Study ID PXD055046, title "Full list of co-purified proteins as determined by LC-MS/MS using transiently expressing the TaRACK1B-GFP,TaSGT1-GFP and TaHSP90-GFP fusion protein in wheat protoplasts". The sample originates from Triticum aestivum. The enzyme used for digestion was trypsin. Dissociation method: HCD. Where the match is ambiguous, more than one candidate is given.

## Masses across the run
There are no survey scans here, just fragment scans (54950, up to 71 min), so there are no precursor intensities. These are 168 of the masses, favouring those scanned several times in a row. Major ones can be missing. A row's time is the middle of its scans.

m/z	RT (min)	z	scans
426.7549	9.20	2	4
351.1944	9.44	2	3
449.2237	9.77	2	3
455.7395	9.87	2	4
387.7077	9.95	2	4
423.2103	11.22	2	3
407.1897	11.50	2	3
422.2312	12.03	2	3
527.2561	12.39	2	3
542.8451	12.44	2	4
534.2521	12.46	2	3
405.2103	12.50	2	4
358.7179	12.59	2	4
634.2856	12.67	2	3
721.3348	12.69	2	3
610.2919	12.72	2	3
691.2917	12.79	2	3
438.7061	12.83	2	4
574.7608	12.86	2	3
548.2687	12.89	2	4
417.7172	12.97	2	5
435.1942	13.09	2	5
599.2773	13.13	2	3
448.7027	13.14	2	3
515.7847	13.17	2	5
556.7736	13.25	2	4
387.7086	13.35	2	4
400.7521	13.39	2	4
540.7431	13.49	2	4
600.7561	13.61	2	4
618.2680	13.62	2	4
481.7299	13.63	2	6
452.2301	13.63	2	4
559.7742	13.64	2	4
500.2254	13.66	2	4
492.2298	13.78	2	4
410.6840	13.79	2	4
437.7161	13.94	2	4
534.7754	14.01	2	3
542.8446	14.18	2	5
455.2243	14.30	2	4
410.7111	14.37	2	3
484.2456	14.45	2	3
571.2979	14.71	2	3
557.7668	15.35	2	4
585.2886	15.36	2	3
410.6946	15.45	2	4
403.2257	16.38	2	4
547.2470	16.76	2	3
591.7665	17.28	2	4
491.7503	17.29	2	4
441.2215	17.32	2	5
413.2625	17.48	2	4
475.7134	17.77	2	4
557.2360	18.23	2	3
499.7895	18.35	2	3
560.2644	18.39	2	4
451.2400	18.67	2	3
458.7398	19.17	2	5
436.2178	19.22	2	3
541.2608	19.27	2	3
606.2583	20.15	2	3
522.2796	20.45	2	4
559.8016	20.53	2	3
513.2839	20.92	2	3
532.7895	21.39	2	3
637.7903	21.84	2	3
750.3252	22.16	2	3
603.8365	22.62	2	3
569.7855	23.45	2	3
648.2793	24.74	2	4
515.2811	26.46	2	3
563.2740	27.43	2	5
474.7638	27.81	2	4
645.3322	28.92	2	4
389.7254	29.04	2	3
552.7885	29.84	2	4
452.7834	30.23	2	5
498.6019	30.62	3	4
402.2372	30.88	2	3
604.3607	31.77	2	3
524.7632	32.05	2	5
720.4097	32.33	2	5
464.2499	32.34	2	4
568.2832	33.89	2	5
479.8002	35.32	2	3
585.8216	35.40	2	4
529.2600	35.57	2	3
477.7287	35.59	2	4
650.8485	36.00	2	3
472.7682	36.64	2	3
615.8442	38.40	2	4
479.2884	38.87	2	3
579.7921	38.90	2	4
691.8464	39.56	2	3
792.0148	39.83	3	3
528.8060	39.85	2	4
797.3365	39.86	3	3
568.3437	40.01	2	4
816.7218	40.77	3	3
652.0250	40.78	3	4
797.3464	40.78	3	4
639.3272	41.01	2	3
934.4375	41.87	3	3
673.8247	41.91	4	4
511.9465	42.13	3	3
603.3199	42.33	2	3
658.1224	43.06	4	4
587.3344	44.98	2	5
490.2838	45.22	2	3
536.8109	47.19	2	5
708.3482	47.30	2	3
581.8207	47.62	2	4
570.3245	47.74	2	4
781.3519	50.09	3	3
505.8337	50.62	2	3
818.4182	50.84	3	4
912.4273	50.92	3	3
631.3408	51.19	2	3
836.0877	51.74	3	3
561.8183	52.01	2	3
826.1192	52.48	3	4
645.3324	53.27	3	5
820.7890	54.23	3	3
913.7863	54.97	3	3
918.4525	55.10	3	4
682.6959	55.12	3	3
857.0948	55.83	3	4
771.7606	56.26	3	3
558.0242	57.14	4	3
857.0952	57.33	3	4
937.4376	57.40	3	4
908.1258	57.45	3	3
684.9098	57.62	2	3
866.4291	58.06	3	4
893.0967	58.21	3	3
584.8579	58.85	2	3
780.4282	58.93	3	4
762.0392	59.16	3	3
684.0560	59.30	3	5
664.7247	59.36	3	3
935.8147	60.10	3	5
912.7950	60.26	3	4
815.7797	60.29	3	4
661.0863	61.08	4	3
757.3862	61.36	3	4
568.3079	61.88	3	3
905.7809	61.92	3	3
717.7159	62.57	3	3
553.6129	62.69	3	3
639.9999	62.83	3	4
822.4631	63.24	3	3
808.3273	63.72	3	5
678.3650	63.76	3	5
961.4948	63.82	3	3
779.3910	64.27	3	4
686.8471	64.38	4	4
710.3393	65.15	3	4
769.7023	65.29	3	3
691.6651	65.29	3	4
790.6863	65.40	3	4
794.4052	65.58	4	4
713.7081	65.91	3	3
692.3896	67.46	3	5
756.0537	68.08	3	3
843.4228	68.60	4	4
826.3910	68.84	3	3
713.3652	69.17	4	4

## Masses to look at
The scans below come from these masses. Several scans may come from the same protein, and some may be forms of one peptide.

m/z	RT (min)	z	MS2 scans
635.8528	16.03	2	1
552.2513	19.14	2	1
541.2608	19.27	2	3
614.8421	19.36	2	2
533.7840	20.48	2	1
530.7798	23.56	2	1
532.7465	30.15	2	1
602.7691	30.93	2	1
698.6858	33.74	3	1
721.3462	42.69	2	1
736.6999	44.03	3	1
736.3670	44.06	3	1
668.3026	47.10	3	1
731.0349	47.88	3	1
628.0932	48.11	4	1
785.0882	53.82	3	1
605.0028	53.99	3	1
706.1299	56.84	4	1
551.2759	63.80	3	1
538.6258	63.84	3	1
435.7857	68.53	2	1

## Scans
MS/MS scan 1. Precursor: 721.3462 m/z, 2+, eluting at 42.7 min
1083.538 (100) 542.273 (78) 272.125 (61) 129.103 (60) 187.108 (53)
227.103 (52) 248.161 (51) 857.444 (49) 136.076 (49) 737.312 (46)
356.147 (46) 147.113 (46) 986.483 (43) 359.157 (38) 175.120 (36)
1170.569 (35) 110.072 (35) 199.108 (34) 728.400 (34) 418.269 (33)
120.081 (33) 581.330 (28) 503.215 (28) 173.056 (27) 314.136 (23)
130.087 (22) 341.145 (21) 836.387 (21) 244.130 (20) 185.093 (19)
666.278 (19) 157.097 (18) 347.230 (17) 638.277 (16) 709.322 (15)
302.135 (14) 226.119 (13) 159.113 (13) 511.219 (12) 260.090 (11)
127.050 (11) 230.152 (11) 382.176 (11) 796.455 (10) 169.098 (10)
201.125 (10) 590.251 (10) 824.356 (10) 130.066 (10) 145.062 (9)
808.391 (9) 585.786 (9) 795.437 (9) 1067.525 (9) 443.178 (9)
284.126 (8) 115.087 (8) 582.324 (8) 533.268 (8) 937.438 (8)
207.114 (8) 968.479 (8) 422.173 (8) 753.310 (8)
Interpreted peaks: 147.113 = y1 +K, 248.161 = y2 +T, 347.230 = y3 +V, 418.269 = y4 +A, 581.330 = y5 +Y, 728.400 = y6 +F, 857.444 = y7 +E, 986.483 = y8 +E, 1083.538 = y9 +P, 542.273 = y9++, 1170.569 = y10 +S, 585.786 = y10++, 173.056 = b2 +GD, 272.125 = b3 +V, 359.157 = b4 +S, 129.103 = y1-H2O, 130.087 = y1-NH3, 230.152 = y2-H2O, 968.479 = y8-H2O, 533.268 = y9-H2O++, 341.145 = b4-H2O, 145.062 = a2, 244.130 = a3, 157.097 = internal SP-CO, 159.113 = internal VS-CO, 169.098 = internal VS-H2O, 185.093 = internal SP, 187.108 = internal VS, 199.108 = internal PE-CO, 201.125 = internal VT, 227.103 = internal PE, 284.126 = internal DVS-H2O, 302.135 = internal DVS, 314.136 = internal SPE, 356.147 = internal PEE, 382.176 = internal FYA, 443.178 = internal SPEE, 503.215 = internal PEEF, 511.219 = internal EFYA, 666.278 = internal PEEFY, 737.312 = internal PEEFYA, 120.081 = immonium F, 136.076 = immonium Y
Hits: {"GDVSPEEFYAVTK": "99%"}
Source protein: Uncharacterized protein (CFC21_011391, A0A9R1IVZ0)

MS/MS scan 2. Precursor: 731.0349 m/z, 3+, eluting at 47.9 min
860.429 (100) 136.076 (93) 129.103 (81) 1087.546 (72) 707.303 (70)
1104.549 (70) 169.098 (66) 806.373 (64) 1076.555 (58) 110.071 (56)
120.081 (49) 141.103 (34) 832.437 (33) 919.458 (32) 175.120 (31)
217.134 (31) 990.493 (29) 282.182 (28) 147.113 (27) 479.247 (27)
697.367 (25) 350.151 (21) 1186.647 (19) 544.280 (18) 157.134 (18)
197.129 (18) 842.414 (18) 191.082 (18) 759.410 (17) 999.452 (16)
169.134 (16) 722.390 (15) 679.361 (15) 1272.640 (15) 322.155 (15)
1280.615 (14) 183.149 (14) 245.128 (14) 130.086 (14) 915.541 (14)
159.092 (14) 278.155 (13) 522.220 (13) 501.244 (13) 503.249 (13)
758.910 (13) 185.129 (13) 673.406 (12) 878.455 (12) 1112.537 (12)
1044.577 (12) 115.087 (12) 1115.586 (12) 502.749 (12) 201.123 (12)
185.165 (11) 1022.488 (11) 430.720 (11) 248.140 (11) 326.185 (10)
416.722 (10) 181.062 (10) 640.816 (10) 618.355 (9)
Interpreted peaks: 147.113 = y1 +K, 278.155 = y2 +M, 522.220 = y4 +DE, 707.303 = y6 +GQ, 806.373 = y7 +V, 919.458 = y8 +I, 990.493 = y9 +A, 1087.546 = y10 +P, 544.280 = y10++, 501.244 = b4, 697.367 = b6 +PV, 860.429 = b7 +Y, 430.720 = b7++, 479.247 = b8++ +P, 1104.549 = b9 +F, 1272.640 = b11 +PA, 129.103 = y1-H2O, 130.086 = y1-NH3, 679.361 = b6-H2O, 842.414 = b7-H2O, 832.437 = a7, 1076.555 = a9, 141.103 = internal PA-CO, 157.134 = internal AI-CO, 169.098 = internal PA, 169.134 = internal PV-CO, 185.129 = internal AI, 197.129 = internal PV, 217.134 = internal PF-CO, 245.128 = internal PF, 282.182 = internal PAI, 120.081 = immonium F, 136.076 = immonium Y
Hits: {"ESQRPVYPFPAIVGQDEMK": "99%"}
Source protein: Mg-protoporphyrin IX chelatase (LOC123149231, A0A3B6RQT6)

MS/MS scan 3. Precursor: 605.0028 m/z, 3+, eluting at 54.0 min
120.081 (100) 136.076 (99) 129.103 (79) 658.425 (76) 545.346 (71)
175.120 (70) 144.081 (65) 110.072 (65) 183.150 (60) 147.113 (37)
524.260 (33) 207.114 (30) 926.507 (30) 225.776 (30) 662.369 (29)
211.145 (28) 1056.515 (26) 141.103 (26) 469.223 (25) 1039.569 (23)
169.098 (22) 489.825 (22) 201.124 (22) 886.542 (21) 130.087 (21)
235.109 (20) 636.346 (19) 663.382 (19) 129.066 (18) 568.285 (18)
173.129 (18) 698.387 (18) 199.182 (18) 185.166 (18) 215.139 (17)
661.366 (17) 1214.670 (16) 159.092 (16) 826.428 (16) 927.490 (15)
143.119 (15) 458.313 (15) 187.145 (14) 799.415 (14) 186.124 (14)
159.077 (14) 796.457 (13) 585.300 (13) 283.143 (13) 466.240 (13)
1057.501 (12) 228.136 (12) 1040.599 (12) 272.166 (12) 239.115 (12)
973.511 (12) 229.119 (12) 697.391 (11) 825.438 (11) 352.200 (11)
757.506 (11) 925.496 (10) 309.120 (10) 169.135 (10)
Interpreted peaks: 175.120 = y1 +R, 458.313 = y4 +ALV, 545.346 = y5 +S, 658.425 = y6 +L, 757.506 = y7 +V, 886.542 = y8 +E, 215.139 = b2 +TI, 352.200 = b3 +H, 466.240 = b4 +N, 636.346 = b6 +LG, 799.415 = b7 +Y, 1056.515 = b9 +QE, 187.145 = a2, 110.072 = immonium H, 136.076 = immonium Y
Hits: {"TIHNLGYQEVLSALVR": "99%"}
Source protein: Uncharacterized protein (CAMPLR22A2D_LOCUS3908, A0A7H4LL05)

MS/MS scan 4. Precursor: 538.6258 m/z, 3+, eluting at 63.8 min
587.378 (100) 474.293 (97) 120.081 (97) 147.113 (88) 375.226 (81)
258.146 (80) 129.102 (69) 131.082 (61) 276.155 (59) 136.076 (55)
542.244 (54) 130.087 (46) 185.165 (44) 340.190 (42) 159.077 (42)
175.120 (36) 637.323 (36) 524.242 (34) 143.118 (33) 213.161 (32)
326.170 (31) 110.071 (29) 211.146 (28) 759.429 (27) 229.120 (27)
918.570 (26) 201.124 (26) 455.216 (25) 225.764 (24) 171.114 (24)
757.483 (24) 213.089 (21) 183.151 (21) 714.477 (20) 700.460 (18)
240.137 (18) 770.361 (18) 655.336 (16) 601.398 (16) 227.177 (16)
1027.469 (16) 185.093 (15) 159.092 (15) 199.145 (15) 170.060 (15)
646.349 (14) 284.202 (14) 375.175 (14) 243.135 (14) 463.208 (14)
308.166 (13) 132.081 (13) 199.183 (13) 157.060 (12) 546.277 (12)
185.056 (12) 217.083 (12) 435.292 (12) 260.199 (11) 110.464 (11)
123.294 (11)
Interpreted peaks: 147.113 = y1 +K, 276.155 = y2 +E, 375.226 = y3 +V, 474.293 = y4 +V, 587.378 = y5 +L, 700.460 = y6 +L, 757.483 = y7 +G, 213.089 = b2 +DP, 326.170 = b3 +L, 455.216 = b4 +E, 542.244 = b5 +S, 655.336 = b6 +I, 770.361 = b7 +D, 129.102 = y1-H2O, 130.087 = y1-NH3, 258.146 = y2-H2O, 308.166 = b3-H2O, 524.242 = b5-H2O, 637.323 = b6-H2O, 185.093 = a2, 143.118 = internal GL-CO, 171.114 = internal GL, 183.151 = internal PL-CO, 185.165 = internal LV-CO, 199.145 = internal VV, 201.124 = internal SI, 211.146 = internal PL, 213.161 = internal LV, 217.083 = internal ES, 227.177 = internal LL, 229.120 = internal ID, 243.135 = internal LE, 340.190 = internal PLE
Hits: {"DPLESIDSGLLVVEK": "99%"}
Source protein: Mg-protoporphyrin IX chelatase (LOC123149231, A0A3B6RQT6)

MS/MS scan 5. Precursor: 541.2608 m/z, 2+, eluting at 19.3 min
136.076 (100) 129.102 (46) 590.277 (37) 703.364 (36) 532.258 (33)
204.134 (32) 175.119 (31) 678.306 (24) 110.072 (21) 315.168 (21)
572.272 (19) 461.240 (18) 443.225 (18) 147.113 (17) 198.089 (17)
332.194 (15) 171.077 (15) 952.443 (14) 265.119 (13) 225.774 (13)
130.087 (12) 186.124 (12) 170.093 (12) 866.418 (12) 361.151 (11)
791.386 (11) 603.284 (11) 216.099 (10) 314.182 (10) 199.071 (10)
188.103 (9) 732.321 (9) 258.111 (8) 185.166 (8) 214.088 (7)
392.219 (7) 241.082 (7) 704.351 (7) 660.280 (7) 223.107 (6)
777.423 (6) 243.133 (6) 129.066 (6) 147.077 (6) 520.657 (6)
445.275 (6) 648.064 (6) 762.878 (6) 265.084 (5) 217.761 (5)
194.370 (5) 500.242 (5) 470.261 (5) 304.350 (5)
Interpreted peaks: 147.113 = y1 +K, 204.134 = y2 +G, 332.194 = y3 +Q, 461.240 = y4 +E, 590.277 = y5 +E, 703.364 = y6 +L, 866.418 = y7 +Y, 216.099 = b2 +QS, 129.102 = y1-H2O, 130.087 = y1-NH3, 186.124 = y2-H2O, 314.182 = y3-H2O, 315.168 = y3-NH3, 443.225 = y4-H2O, 572.272 = y5-H2O, 198.089 = b2-H2O, 199.071 = b2-NH3, 361.151 = b3-H2O, 603.284 = b5-H2O, 732.321 = b6-H2O, 188.103 = a2, 532.258 = p-H2O++, 243.133 = internal LE, 258.111 = internal EQ, 136.076 = immonium Y
Hits: {"QSYLEEQGK": "99%"}
Source protein: Mg-protoporphyrin IX chelatase (LOC123149231, A0A3B6RQT6)

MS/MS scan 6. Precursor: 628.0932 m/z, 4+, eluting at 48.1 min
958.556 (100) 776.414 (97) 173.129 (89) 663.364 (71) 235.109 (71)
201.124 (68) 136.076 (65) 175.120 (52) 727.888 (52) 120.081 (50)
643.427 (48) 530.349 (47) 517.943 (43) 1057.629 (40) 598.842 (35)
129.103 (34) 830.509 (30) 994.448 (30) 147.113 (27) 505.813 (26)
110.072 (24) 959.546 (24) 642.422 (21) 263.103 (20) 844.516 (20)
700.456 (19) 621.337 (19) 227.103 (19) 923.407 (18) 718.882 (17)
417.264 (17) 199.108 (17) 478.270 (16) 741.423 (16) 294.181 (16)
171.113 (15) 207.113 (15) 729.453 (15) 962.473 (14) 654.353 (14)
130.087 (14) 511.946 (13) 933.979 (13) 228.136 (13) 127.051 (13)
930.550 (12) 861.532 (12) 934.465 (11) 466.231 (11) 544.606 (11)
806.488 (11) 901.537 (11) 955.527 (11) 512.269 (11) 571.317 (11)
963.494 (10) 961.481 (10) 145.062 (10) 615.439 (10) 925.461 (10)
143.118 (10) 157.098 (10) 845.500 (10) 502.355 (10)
Interpreted peaks: 175.120 = y1 +R, 741.423 = y6, 505.813 = y8++ +LR, 598.842 = y10++ +GE, 663.364 = y11++ +E, 727.888 = y12++ +E, 776.414 = y13++ +P, 517.943 = y13+++, 933.979 = y17++, 417.264 = b3 +RFI, 530.349 = b4 +L, 643.427 = b5 +I, 700.456 = b6 +G, 844.516 = b8 +SG, 958.556 = b9 +N, 654.353 = y11-H2O++, 718.882 = y12-H2O++, 925.461 = y17-NH3++, 502.355 = a4, 615.439 = a5, 127.051 = internal GS-H2O, 143.118 = internal IG-CO, 145.062 = internal GS, 171.113 = internal IG, 199.108 = internal PE-CO, 227.103 = internal PE, 120.081 = immonium F
Hits: {"RFILIGSGNPEEGELRPQLLDR": "99%"}
Source protein: Mg-protoporphyrin IX chelatase (LOC123149231, A0A3B6RQT6)

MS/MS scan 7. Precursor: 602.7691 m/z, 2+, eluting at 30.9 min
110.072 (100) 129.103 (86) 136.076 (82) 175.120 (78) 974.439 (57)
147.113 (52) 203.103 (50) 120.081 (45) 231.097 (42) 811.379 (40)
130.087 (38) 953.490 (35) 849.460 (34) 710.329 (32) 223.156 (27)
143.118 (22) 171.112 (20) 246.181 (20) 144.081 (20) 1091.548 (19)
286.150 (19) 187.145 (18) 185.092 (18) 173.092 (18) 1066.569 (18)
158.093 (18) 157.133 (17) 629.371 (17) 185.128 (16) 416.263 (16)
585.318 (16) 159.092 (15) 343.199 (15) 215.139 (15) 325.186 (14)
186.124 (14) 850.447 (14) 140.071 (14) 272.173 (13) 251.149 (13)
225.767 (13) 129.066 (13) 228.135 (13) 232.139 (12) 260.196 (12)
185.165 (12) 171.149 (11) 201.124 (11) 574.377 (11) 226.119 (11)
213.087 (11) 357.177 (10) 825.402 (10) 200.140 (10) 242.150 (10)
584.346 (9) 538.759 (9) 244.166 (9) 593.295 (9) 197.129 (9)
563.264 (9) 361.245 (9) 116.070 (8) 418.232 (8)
Interpreted peaks: 175.120 = y1 +R, 563.264 = y4 +EQM, 710.329 = y5 +F, 811.379 = y6 +T, 974.439 = y7 +Y, 231.097 = b2 +TE, 158.093 = y1-NH3, 213.087 = b2-H2O, 203.103 = a2, 120.081 = immonium F, 136.076 = immonium Y
Hits: {"TEYTFEQMR": "90%"}
Source protein: Uncharacterized protein (CAMPLR22A2D_LOCUS3908, A0A7H4LL05)
Further peaks fit a co-eluting peptide: LGGQGYNVALGR, charge 2, m/z 602.82; its peaks: 171.112 = b2, 228.135 = b3, 232.139 = y2, 416.263 = y4, 629.371 = y6, 849.460 = y8

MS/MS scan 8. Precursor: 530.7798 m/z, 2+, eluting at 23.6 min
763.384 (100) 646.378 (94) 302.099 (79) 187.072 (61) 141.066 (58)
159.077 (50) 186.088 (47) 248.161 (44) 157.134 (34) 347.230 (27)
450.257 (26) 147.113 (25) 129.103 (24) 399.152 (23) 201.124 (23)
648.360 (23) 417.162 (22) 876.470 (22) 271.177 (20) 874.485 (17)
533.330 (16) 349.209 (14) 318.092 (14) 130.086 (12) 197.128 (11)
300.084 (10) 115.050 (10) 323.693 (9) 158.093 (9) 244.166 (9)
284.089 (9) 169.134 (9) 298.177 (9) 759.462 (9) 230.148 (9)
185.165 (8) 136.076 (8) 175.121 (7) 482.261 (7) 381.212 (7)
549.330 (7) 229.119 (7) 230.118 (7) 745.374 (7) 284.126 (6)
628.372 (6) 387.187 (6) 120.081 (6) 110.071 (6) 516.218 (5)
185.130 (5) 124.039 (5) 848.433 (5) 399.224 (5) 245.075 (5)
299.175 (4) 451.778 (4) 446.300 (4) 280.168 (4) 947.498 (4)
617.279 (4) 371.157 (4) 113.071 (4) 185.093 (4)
Interpreted peaks: 147.113 = y1 +K, 248.161 = y2 +T, 349.209 = y3 +T, 450.257 = y4 +T, 549.330 = y5 +V, 646.378 = y6 +P, 323.693 = y6++, 759.462 = y7 +L, 874.485 = y8 +D, 187.072 = b2 +GE, 302.099 = b3 +D, 129.103 = y1-H2O, 130.086 = y1-NH3, 230.148 = y2-H2O, 628.372 = y6-H2O, 284.089 = b3-H2O, 159.077 = a2, 169.134 = internal PV-CO, 197.128 = internal PV, 201.124 = internal VT, 229.119 = internal DL, 245.075 = internal ED, 280.168 = internal PVT-H2O, 298.177 = internal PVT, 399.224 = internal PVTT
Hits: {"GEDLPVTTTK": "99%"}
Source protein: Mg-protoporphyrin IX chelatase (LOC123149231, A0A3B6RQT6)

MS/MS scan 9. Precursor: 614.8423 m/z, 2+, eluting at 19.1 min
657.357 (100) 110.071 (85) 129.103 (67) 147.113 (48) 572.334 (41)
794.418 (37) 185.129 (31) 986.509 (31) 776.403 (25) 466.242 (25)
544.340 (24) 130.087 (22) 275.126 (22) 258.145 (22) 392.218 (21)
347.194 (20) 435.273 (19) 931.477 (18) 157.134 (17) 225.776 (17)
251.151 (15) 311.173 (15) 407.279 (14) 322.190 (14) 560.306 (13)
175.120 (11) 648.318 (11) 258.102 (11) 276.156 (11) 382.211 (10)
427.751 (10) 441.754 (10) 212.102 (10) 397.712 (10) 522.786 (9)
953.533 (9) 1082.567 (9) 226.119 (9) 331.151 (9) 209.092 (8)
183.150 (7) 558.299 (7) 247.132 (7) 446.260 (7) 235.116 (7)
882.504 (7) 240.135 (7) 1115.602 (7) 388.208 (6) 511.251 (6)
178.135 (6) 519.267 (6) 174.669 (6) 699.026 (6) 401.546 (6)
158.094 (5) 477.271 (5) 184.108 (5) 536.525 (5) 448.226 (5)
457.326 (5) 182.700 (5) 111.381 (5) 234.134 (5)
Interpreted peaks: nothing assigned
Hits: unidentified

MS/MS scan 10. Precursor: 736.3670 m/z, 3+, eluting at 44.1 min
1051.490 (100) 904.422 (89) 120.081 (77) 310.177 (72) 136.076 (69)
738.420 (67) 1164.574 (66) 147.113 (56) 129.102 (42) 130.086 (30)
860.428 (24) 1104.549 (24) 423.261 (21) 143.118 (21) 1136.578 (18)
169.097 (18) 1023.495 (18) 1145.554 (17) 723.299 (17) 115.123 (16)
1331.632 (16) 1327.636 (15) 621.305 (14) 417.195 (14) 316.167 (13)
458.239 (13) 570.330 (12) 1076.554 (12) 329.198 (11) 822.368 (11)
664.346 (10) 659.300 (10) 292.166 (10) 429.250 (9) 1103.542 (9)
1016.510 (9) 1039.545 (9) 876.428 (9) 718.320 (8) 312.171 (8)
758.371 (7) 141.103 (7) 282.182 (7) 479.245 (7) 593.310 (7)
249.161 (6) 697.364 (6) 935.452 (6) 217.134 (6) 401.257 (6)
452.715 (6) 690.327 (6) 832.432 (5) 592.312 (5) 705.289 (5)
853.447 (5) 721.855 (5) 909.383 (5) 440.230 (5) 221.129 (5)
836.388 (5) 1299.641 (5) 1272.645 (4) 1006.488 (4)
Compared with scan 2, this peptide measures about 16.00 Da heavier. Recurring here: scan 2's b6, b7, b8++, b9, b11 and y1. Moved by the same mass: that scan's y6 to 723.299, y7 to 822.368, y8 to 935.452, y9 to 1006.488, y10 to 1103.542.
Interpreted peaks: 147.113 = y1 +K, 723.299 = y6, 822.368 = y7 +V, 935.452 = y8 +I, 1006.488 = y9 +A, 1103.542 = y10 +P, 664.346 = y17+++, 697.364 = b6, 860.428 = b7 +Y, 479.245 = b8++ +P, 1104.549 = b9 +F, 1272.645 = b11 +PA, 129.102 = y1-H2O, 130.086 = y1-NH3, 659.300 = y6-CH4SO, 705.289 = y6-H2O, 758.371 = y7-CH4SO, 1039.545 = y10-CH4SO, 832.432 = a7, 1076.554 = a9, 282.182 = internal PAI, 316.167 = internal FPA, 429.250 = internal FPAI, 120.081 = immonium F, 136.076 = immonium Y
Hits: {"ESQRPVYPFPAIVGQDEM[Oxidation]K": "99%"}
Source protein: Mg-protoporphyrin IX chelatase (LOC123149231, A0A3B6RQT6)

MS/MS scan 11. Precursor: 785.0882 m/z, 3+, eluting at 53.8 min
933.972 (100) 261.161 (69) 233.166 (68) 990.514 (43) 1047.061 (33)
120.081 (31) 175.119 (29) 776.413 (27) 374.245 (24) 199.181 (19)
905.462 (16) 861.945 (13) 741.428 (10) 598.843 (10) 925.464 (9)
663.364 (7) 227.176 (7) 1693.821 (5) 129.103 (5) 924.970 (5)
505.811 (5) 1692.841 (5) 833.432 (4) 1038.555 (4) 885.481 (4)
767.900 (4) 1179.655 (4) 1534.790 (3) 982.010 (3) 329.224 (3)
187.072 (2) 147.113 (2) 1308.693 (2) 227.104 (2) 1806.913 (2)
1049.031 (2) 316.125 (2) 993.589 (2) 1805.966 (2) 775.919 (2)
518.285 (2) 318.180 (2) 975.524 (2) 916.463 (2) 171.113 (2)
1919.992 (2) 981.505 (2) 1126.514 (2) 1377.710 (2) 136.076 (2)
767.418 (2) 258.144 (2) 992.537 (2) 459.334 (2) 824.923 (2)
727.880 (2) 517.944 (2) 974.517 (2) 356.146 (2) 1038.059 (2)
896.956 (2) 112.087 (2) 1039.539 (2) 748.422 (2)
Against scan 6, the neutral mass is about 156.10 Da lighter. Recurring here: that scan's y1, y6, y8++, y10++, y11++, y12++, y13++ and y17++. Shifted by that mass: that scan's b3 to 261.161 (b2 here), b4 to 374.245 (b3 here).
Interpreted peaks: 175.119 = y1 +R, 741.428 = y6, 505.811 = y8++ +LR, 598.843 = y10++ +GE, 663.364 = y11++ +E, 727.880 = y12++ +E, 776.413 = y13++ +P, 833.432 = y14++ +N, 861.945 = y15++ +G, 905.462 = y16++ +S, 933.972 = y17++ +G, 990.514 = y18++ +I, 1047.061 = y19++ +L, 261.161 = b2 +FI, 374.245 = b3 +L, 993.589 = y8-NH3, 1179.655 = y10-NH3, 1308.693 = y11-NH3, 1534.790 = y13-NH3, 767.900 = y13-NH3++, 824.923 = y14-NH3++, 896.956 = y16-NH3++, 924.970 = y17-H2O++, 925.464 = y17-NH3++, 981.505 = y18-H2O++, 1038.059 = y19-H2O++, 233.166 = a2, 171.113 = internal IG, 187.072 = internal EG, 199.181 = internal IL-CO, 227.104 = internal PE, 227.176 = internal IL, 258.144 = internal IGS, 316.125 = internal GSGN, 356.146 = internal PEE, 112.087 = immonium R-NH3, 120.081 = immonium F, 982.010 = y18-H2O++ M+1, 1038.555 = y19-H2O++ M+1
Hits: {"FILIGSGNPEEGELRPQLLDR": "99%"}
Source protein: Mg-protoporphyrin IX chelatase (LOC123149231, A0A3B6RQT6)

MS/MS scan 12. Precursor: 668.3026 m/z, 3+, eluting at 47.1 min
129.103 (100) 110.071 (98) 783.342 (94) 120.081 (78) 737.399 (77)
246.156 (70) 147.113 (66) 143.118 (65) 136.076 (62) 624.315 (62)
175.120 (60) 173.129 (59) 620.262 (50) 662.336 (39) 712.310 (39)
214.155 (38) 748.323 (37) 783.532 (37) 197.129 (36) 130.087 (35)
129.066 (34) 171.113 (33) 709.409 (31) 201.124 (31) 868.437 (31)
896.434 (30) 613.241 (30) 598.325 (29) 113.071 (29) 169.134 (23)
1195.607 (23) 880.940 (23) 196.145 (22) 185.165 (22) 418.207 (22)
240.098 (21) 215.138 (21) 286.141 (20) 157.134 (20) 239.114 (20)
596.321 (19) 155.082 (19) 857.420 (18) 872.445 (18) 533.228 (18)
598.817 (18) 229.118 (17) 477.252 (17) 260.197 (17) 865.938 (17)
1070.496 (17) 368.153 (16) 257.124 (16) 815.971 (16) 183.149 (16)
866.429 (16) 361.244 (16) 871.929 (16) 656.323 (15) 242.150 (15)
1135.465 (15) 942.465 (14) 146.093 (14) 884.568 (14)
Interpreted peaks: nothing assigned
Hits: unassigned

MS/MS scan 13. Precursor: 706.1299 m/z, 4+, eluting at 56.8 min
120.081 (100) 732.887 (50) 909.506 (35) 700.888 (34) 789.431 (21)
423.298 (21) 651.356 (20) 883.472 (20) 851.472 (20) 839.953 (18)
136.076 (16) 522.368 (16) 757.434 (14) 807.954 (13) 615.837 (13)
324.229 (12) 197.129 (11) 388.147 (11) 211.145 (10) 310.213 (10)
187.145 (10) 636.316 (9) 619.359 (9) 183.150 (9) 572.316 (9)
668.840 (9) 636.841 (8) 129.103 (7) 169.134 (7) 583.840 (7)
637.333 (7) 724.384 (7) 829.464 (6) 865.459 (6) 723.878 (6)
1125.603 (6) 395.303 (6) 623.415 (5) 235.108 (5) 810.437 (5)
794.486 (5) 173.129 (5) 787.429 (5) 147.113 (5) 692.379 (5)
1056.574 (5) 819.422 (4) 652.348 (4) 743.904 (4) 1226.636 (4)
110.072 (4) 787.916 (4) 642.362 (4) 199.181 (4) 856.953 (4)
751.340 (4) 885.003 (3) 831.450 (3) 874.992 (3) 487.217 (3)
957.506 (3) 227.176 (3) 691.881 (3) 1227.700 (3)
Interpreted peaks: 147.113 = y1 +K, 636.316 = y5, 751.340 = y6 +D, 615.837 = y10++, 651.356 = y11++ +A, 732.887 = y12++ +Y, 789.431 = y13++ +L, 839.953 = y14++ +T, 883.472 = y15++ +S, 197.129 = b2 +VP, 310.213 = b3 +I, 423.298 = b4 +I, 522.368 = b5 +V, 623.415 = b6 +T, 794.486 = b8 +GN, 909.506 = b9 +D, 1056.574 = b10 +F, 129.103 = y1-H2O, 572.316 = y5-CH4SO, 583.840 = y10-CH4SO++, 619.359 = y11-CH4SO++, 700.888 = y12-CH4SO++, 723.878 = y12-H2O++, 757.434 = y13-CH4SO++, 807.954 = y14-CH4SO++, 851.472 = y15-CH4SO++, 1125.603 = b11-H2O, 1226.636 = b12-H2O, 169.134 = a2, 395.303 = a4, 183.150 = internal PI-CO, 199.181 = internal II-CO, 211.145 = internal PI, 227.176 = internal II, 235.108 = internal FS, 324.229 = internal PII, 388.147 = internal TGND, 120.081 = immonium F, 136.076 = immonium Y, 724.384 = y12-H2O++ M+1
Hits: {"VPIIVTGNDFSTLYAPLIRDGRM[Oxidation]EK": "98%"}

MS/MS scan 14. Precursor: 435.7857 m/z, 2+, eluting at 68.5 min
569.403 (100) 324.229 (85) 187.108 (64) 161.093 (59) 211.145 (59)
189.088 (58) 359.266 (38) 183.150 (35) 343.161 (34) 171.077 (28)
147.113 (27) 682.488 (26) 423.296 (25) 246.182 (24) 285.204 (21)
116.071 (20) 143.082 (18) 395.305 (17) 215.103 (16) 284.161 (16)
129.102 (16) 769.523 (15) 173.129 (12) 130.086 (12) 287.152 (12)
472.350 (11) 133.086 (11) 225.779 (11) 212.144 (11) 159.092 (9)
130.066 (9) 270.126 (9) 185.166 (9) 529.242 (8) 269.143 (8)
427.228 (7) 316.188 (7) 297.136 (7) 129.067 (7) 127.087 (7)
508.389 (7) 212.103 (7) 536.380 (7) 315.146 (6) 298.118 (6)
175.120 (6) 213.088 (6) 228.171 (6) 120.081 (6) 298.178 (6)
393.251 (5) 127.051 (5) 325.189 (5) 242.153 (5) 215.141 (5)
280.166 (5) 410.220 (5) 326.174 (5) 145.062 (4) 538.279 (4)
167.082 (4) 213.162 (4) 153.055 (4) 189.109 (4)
Interpreted peaks: 147.113 = y1 +K, 246.182 = y2 +V, 359.266 = y3 +L, 472.350 = y4 +I, 569.403 = y5 +P, 285.204 = y5++, 682.488 = y6 +L, 769.523 = y7 +S, 189.088 = b2 +TS, 129.102 = y1-H2O, 130.086 = y1-NH3, 228.171 = y2-H2O, 171.077 = b2-H2O, 284.161 = b3-H2O, 161.093 = a2, 280.166 = internal SLP-H2O, 298.178 = internal SLP, 324.229 = internal LPI, 423.296 = internal PILV
Hits: {"TSLPILVK": "99%"}

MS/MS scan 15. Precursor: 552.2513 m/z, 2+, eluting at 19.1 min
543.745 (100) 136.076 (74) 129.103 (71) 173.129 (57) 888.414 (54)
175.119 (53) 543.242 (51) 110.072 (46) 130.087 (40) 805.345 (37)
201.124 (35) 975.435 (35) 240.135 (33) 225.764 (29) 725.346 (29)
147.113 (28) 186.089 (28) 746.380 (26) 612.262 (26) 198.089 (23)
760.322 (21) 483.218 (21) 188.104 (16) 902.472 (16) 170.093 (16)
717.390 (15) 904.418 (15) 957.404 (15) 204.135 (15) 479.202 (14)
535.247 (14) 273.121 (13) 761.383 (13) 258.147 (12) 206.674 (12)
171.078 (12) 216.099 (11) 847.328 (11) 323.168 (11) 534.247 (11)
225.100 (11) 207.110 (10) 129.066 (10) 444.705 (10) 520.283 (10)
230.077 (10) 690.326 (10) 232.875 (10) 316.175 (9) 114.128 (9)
Compared with scan 5, this peptide measures about 21.98 Da heavier. The peaks in common include that scan's b2, y1 and y2. Shifted by that mass: that scan's y4 to 483.218, y5 to 612.262, y6 to 725.346, y7 to 888.414.
Interpreted peaks: 147.113 = y1 +K, 204.135 = y2 +G, 483.218 = y4 +E[Cation:Na]Q, 612.262 = y5 +E, 725.346 = y6 +L, 888.414 = y7 +Y, 444.705 = y7++, 975.435 = y8 +S, 216.099 = b2 +QS, 957.404 = b8, 129.103 = y1-H2O, 130.087 = y1-NH3, 198.089 = b2-H2O, 188.104 = a2, 543.242 = p-H2O++, 543.745 = p-NH3++, 186.089 = internal QG, 136.076 = immonium Y
Hits: {"QSYLEEQGK and a sodium ion in place of a proton (+21.982 Da), position not fixed by the fragments": "90%"}
Source protein: Mg-protoporphyrin IX chelatase (LOC123149231, A0A3B6RQT6)

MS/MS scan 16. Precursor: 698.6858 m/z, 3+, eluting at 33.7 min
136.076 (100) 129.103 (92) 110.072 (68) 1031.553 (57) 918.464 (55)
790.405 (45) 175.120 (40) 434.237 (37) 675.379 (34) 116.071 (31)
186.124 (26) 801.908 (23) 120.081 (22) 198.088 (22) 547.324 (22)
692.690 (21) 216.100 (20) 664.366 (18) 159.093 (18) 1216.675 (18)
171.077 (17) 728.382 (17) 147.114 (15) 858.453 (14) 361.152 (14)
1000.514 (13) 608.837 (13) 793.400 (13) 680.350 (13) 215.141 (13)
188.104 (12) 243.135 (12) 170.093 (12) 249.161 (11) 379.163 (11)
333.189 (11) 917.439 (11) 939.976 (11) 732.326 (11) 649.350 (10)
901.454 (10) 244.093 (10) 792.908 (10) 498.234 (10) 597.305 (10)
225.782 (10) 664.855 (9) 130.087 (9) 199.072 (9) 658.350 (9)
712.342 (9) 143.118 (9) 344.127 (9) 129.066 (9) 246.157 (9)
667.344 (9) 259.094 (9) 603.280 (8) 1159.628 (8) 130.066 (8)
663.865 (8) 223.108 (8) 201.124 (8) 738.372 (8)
Relative to scan 5, this peptide measures about 1012.53 Da heavier. Recurring here: that scan's b2. Moved by the same mass: that scan's y1 to 1159.628 (y10 here), y2 to 1216.675 (y11 here).
Interpreted peaks: 175.120 = y1 +R, 246.157 = y2 +A, 333.189 = y3 +S, 434.237 = y4 +T, 547.324 = y5 +I, 675.379 = y6 +Q, 790.405 = y7 +D, 918.464 = y8 +Q, 1031.553 = y9 +L, 1159.628 = y10 +K, 1216.675 = y11 +G, 608.837 = y11++, 801.908 = y14++ +EEQ, 858.453 = y15++ +L, 939.976 = y16++ +Y, 216.100 = b2 +QS, 379.163 = b3 +Y, 658.350 = y6-NH3, 901.454 = y8-NH3, 663.865 = y12-H2O++, 728.382 = y13-H2O++, 792.908 = y14-H2O++, 793.400 = y14-NH3++, 198.088 = b2-H2O, 199.072 = b2-NH3, 361.152 = b3-H2O, 603.280 = b5-H2O, 732.326 = b6-H2O, 188.104 = a2, 692.690 = p-H2O+++, 186.124 = internal GK, 215.141 = internal IT, 243.135 = internal LE, 244.093 = internal QD, 259.094 = internal EE, 136.076 = immonium Y
Hits: {"QSYLEEQGKLQDQITSAR": "99%"}
Source protein: Mg-protoporphyrin IX chelatase (LOC123149231, A0A3B6RQT6)

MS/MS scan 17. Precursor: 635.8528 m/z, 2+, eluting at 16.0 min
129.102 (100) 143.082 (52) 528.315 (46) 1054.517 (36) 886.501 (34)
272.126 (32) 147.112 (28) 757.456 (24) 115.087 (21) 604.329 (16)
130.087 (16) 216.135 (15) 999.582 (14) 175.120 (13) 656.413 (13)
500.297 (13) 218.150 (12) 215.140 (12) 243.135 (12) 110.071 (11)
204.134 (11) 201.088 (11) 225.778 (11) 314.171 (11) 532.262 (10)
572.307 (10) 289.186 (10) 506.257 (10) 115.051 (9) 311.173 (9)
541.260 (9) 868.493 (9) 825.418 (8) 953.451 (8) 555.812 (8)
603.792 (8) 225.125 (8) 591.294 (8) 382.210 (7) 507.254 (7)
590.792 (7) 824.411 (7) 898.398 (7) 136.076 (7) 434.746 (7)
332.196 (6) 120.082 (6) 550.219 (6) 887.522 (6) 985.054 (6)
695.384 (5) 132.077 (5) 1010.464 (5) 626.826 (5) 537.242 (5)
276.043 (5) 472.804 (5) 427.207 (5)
Interpreted peaks: 147.112 = y1 +K, 218.150 = y2 +A, 289.186 = y3 +A, 528.315 = y6 +PAA, 656.413 = y7 +K, 757.456 = y8 +T, 886.501 = y9 +E, 999.582 = y10 +L, 500.297 = y10++, 143.082 = b2 +AA, 272.126 = b3 +E, 129.102 = y1-H2O, 130.087 = y1-NH3, 868.493 = y9-H2O, 434.746 = y9-H2O++, 555.812 = y11-H2O++, 115.087 = a2, 201.088 = internal AE, 215.140 = internal EL-CO, 225.125 = internal EL-H2O, 243.135 = internal EL, 311.173 = internal PAAA, 314.171 = internal AEL, 382.210 = internal PAAAA
Hits: {"AAELETKPAAAAK": "99%"}
Source protein: Mg-protoporphyrin IX chelatase (LOC123149231, A0A3B6RQT6)

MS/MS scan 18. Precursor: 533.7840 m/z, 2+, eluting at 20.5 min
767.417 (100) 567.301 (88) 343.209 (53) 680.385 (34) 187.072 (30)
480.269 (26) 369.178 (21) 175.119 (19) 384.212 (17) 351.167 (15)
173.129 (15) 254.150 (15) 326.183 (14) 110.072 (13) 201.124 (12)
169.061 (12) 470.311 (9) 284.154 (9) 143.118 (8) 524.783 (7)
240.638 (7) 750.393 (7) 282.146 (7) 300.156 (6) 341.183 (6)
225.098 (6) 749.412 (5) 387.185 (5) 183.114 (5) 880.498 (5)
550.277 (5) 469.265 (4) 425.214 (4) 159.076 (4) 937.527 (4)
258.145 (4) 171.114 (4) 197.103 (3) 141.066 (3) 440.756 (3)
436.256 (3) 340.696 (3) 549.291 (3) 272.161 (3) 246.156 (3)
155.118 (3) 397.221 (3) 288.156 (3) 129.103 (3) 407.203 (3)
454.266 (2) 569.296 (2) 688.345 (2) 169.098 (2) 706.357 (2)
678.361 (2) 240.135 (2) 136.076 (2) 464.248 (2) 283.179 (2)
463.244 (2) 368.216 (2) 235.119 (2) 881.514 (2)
Interpreted peaks: 175.119 = y1 +R, 246.156 = y2 +A, 343.209 = y3 +P, 480.269 = y4 +H, 567.301 = y5 +S, 284.154 = y5++, 680.385 = y6 +I, 340.696 = y6++, 767.417 = y7 +S, 384.212 = y7++, 880.498 = y8 +I, 440.756 = y8++, 937.527 = y9 +G, 469.265 = y9++, 187.072 = b2 +EG, 300.156 = b3 +I, 387.185 = b4 +S, 326.183 = y3-NH3, 463.244 = y4-NH3, 549.291 = y5-H2O, 550.277 = y5-NH3, 749.412 = y7-H2O, 750.393 = y7-NH3, 169.061 = b2-H2O, 282.146 = b3-H2O, 369.178 = b4-H2O, 569.296 = b6-H2O, 706.357 = b7-H2O, 159.076 = a2, 272.161 = a3, 524.783 = p-H2O++, 143.118 = internal GI-CO, 169.098 = internal PA, 171.114 = internal GI, 173.129 = internal IS-CO, 183.114 = internal IS-H2O, 197.103 = internal SH-CO, 201.124 = internal IS, 225.098 = internal SH, 235.119 = internal HP, 240.135 = internal GIS-H2O, 258.145 = internal GIS, 288.156 = internal SIS, 425.214 = internal SISH, 110.072 = immonium H
Hits: {"EGISISHPAR": "99%"}
Source protein: Mg-protoporphyrin IX chelatase (LOC123149231, A0A3B6RQT6)

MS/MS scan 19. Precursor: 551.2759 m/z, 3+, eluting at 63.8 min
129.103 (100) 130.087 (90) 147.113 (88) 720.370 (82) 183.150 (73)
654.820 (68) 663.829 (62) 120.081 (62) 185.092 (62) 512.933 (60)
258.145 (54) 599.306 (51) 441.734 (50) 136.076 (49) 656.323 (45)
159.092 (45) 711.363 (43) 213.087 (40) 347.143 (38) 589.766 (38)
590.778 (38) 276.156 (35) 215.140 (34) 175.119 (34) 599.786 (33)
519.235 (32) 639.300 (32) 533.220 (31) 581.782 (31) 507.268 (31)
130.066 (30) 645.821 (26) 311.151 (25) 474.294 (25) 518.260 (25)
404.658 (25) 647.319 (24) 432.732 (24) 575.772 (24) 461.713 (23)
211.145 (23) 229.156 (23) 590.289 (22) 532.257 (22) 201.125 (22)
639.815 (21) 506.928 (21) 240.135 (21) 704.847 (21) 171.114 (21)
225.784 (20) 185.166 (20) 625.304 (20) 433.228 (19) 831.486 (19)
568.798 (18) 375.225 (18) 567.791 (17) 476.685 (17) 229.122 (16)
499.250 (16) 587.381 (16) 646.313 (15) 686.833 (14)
Against scan 4, the neutral mass is about 37.95 Da heavier. Shared peaks include scan 4's b2, y1, y2, y3, y4 and y5.
Interpreted peaks: 147.113 = y1 +K, 276.156 = y2 +E, 375.225 = y3 +V, 474.294 = y4 +V, 587.381 = y5 +L, 499.250 = y9++, 599.306 = y11++ +SI, 663.829 = y12++ +E, 720.370 = y13++ +L, 512.933 = y14+++ +P, 213.087 = b2 +DP, 129.103 = y1-H2O, 130.087 = y1-NH3, 258.145 = y2-H2O, 130.066 = y2-NH3++, 654.820 = y12-H2O++, 711.363 = y13-H2O++, 185.092 = a2
Hits: {"DPLESIDSGLLVVEK + a potassium ion in place of a proton (+37.956 Da) (site open)": "90%"}
Source protein: Mg-protoporphyrin IX chelatase (LOC123149231, A0A3B6RQT6)

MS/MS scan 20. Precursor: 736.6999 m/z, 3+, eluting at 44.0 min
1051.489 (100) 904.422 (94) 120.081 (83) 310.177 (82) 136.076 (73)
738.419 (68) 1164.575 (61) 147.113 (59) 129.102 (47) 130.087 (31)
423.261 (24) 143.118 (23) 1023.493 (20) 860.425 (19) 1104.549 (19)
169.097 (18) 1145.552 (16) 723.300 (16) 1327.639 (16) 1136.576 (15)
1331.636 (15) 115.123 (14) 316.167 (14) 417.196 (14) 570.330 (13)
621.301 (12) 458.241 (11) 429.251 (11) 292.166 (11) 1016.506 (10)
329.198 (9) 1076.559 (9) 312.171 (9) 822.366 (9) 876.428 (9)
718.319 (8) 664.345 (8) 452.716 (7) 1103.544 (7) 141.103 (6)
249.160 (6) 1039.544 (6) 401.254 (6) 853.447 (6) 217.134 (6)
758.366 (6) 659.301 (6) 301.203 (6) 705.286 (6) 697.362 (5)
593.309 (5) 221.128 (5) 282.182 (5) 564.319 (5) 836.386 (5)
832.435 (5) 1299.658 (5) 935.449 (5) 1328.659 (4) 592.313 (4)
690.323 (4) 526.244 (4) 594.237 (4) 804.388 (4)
Interpreted peaks: 147.113 = y1 +K, 723.300 = y6, 822.366 = y7 +V, 935.449 = y8 +I, 1103.544 = y10 +PA, 664.345 = y17+++, 697.362 = b6, 860.425 = b7 +Y, 1104.549 = b9 +PF, 129.102 = y1-H2O, 130.087 = y1-NH3, 659.301 = y6-CH4SO, 705.286 = y6-H2O, 758.366 = y7-CH4SO, 1039.544 = y10-CH4SO, 832.435 = a7, 1076.559 = a9, 282.182 = internal PAI, 316.167 = internal FPA, 429.251 = internal FPAI, 120.081 = immonium F, 136.076 = immonium Y
Hits: {"ESQRPVYPFPAIVGQDEM[Oxidation]K selected as M+1": "90%"}
Source protein: Mg-protoporphyrin IX chelatase (LOC123149231, A0A3B6RQT6)

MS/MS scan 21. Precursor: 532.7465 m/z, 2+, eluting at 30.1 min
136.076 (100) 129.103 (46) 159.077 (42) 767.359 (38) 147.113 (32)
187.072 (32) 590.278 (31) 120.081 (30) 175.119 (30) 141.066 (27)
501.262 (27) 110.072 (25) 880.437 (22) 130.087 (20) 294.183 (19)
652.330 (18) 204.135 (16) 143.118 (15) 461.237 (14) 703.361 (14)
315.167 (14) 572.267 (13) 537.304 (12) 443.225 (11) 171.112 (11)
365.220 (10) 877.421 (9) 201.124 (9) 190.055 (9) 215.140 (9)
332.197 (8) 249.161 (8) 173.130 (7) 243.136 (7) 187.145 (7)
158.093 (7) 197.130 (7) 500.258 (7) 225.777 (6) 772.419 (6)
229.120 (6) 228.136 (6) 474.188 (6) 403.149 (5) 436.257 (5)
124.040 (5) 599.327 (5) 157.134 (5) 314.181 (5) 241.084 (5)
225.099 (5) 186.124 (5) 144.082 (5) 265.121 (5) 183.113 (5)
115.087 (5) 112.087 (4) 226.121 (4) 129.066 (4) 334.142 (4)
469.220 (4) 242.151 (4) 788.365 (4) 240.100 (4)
Against scan 5, the neutral mass is about 17.03 Da lighter. Recurring here: scan 5's y1, y2, y3, y4, y5 and y6.
Interpreted peaks: 147.113 = y1 +K, 204.135 = y2 +G, 332.197 = y3 +Q, 461.237 = y4 +E, 590.278 = y5 +E, 703.361 = y6 +L, 129.103 = y1-H2O, 130.087 = y1-NH3, 186.124 = y2-H2O, 314.181 = y3-H2O, 315.167 = y3-NH3, 443.225 = y4-H2O, 572.267 = y5-H2O, 334.142 = a3, 136.076 = immonium Y
Hits: {"[Gln->pyro-Glu]-QSYLEEQGK": "99%"}
Source protein: Mg-protoporphyrin IX chelatase (LOC123149231, A0A3B6RQT6)

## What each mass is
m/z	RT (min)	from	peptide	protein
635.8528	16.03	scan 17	AAELETKPAAAAK	Mg-protoporphyrin IX chelatase (A0A3B6RQT6)
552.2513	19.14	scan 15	QSYLEEQGK plus a sodium ion in place of a proton (+21.982 Da), site not determined	Mg-protoporphyrin IX chelatase (A0A3B6RQT6)
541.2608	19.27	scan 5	QSYLEEQGK	Mg-protoporphyrin IX chelatase (A0A3B6RQT6)
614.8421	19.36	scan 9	not assigned	-
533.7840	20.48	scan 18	EGISISHPAR	Mg-protoporphyrin IX chelatase (A0A3B6RQT6)
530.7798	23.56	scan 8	GEDLPVTTTK	Mg-protoporphyrin IX chelatase (A0A3B6RQT6)
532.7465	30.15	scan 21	[Gln->pyro-Glu]-QSYLEEQGK	Mg-protoporphyrin IX chelatase (A0A3B6RQT6)
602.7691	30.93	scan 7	TEYTFEQMR	Uncharacterized protein (A0A7H4LL05)
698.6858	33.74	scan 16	QSYLEEQGKLQDQITSAR	Mg-protoporphyrin IX chelatase (A0A3B6RQT6)
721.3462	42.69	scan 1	GDVSPEEFYAVTK	Uncharacterized protein (A0A9R1IVZ0)
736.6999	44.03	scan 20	ESQRPVYPFPAIVGQDEM[Oxidation]K selected as M+1	Mg-protoporphyrin IX chelatase (A0A3B6RQT6)
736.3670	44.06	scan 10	ESQRPVYPFPAIVGQDEM[Oxidation]K	Mg-protoporphyrin IX chelatase (A0A3B6RQT6)
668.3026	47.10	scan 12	not assigned	-
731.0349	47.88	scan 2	ESQRPVYPFPAIVGQDEMK	Mg-protoporphyrin IX chelatase (A0A3B6RQT6)
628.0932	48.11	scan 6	RFILIGSGNPEEGELRPQLLDR	Mg-protoporphyrin IX chelatase (A0A3B6RQT6)
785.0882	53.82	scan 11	FILIGSGNPEEGELRPQLLDR	Mg-protoporphyrin IX chelatase (A0A3B6RQT6)
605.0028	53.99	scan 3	TIHNLGYQEVLSALVR	Uncharacterized protein (A0A7H4LL05)
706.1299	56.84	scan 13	VPIIVTGNDFSTLYAPLIRDGRM[Oxidation]EK	-
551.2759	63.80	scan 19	DPLESIDSGLLVVEK and a potassium ion in place of a proton (+37.956 Da), position not fixed by the fragments	Mg-protoporphyrin IX chelatase (A0A3B6RQT6)
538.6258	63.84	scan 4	DPLESIDSGLLVVEK	Mg-protoporphyrin IX chelatase (A0A3B6RQT6)
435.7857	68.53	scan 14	TSLPILVK	-

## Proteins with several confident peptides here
- Scans 2, 4, 5, 6, 8, 10, 11, 15, 16, 17, 18, 19, 20 and 21: 9 peptides of Mg-protoporphyrin IX chelatase (LOC123149231, A0A3B6RQT6). These scans cover residues 66-97, 165-174, 249-279, 314-331 and 401-415 of its 421 residues.
- Scans 3 and 7: 2 peptides of Uncharacterized protein (CAMPLR22A2D_LOCUS3908, A0A7H4LL05). These scans cover residues 242-250 and 396-411 of its 559 residues.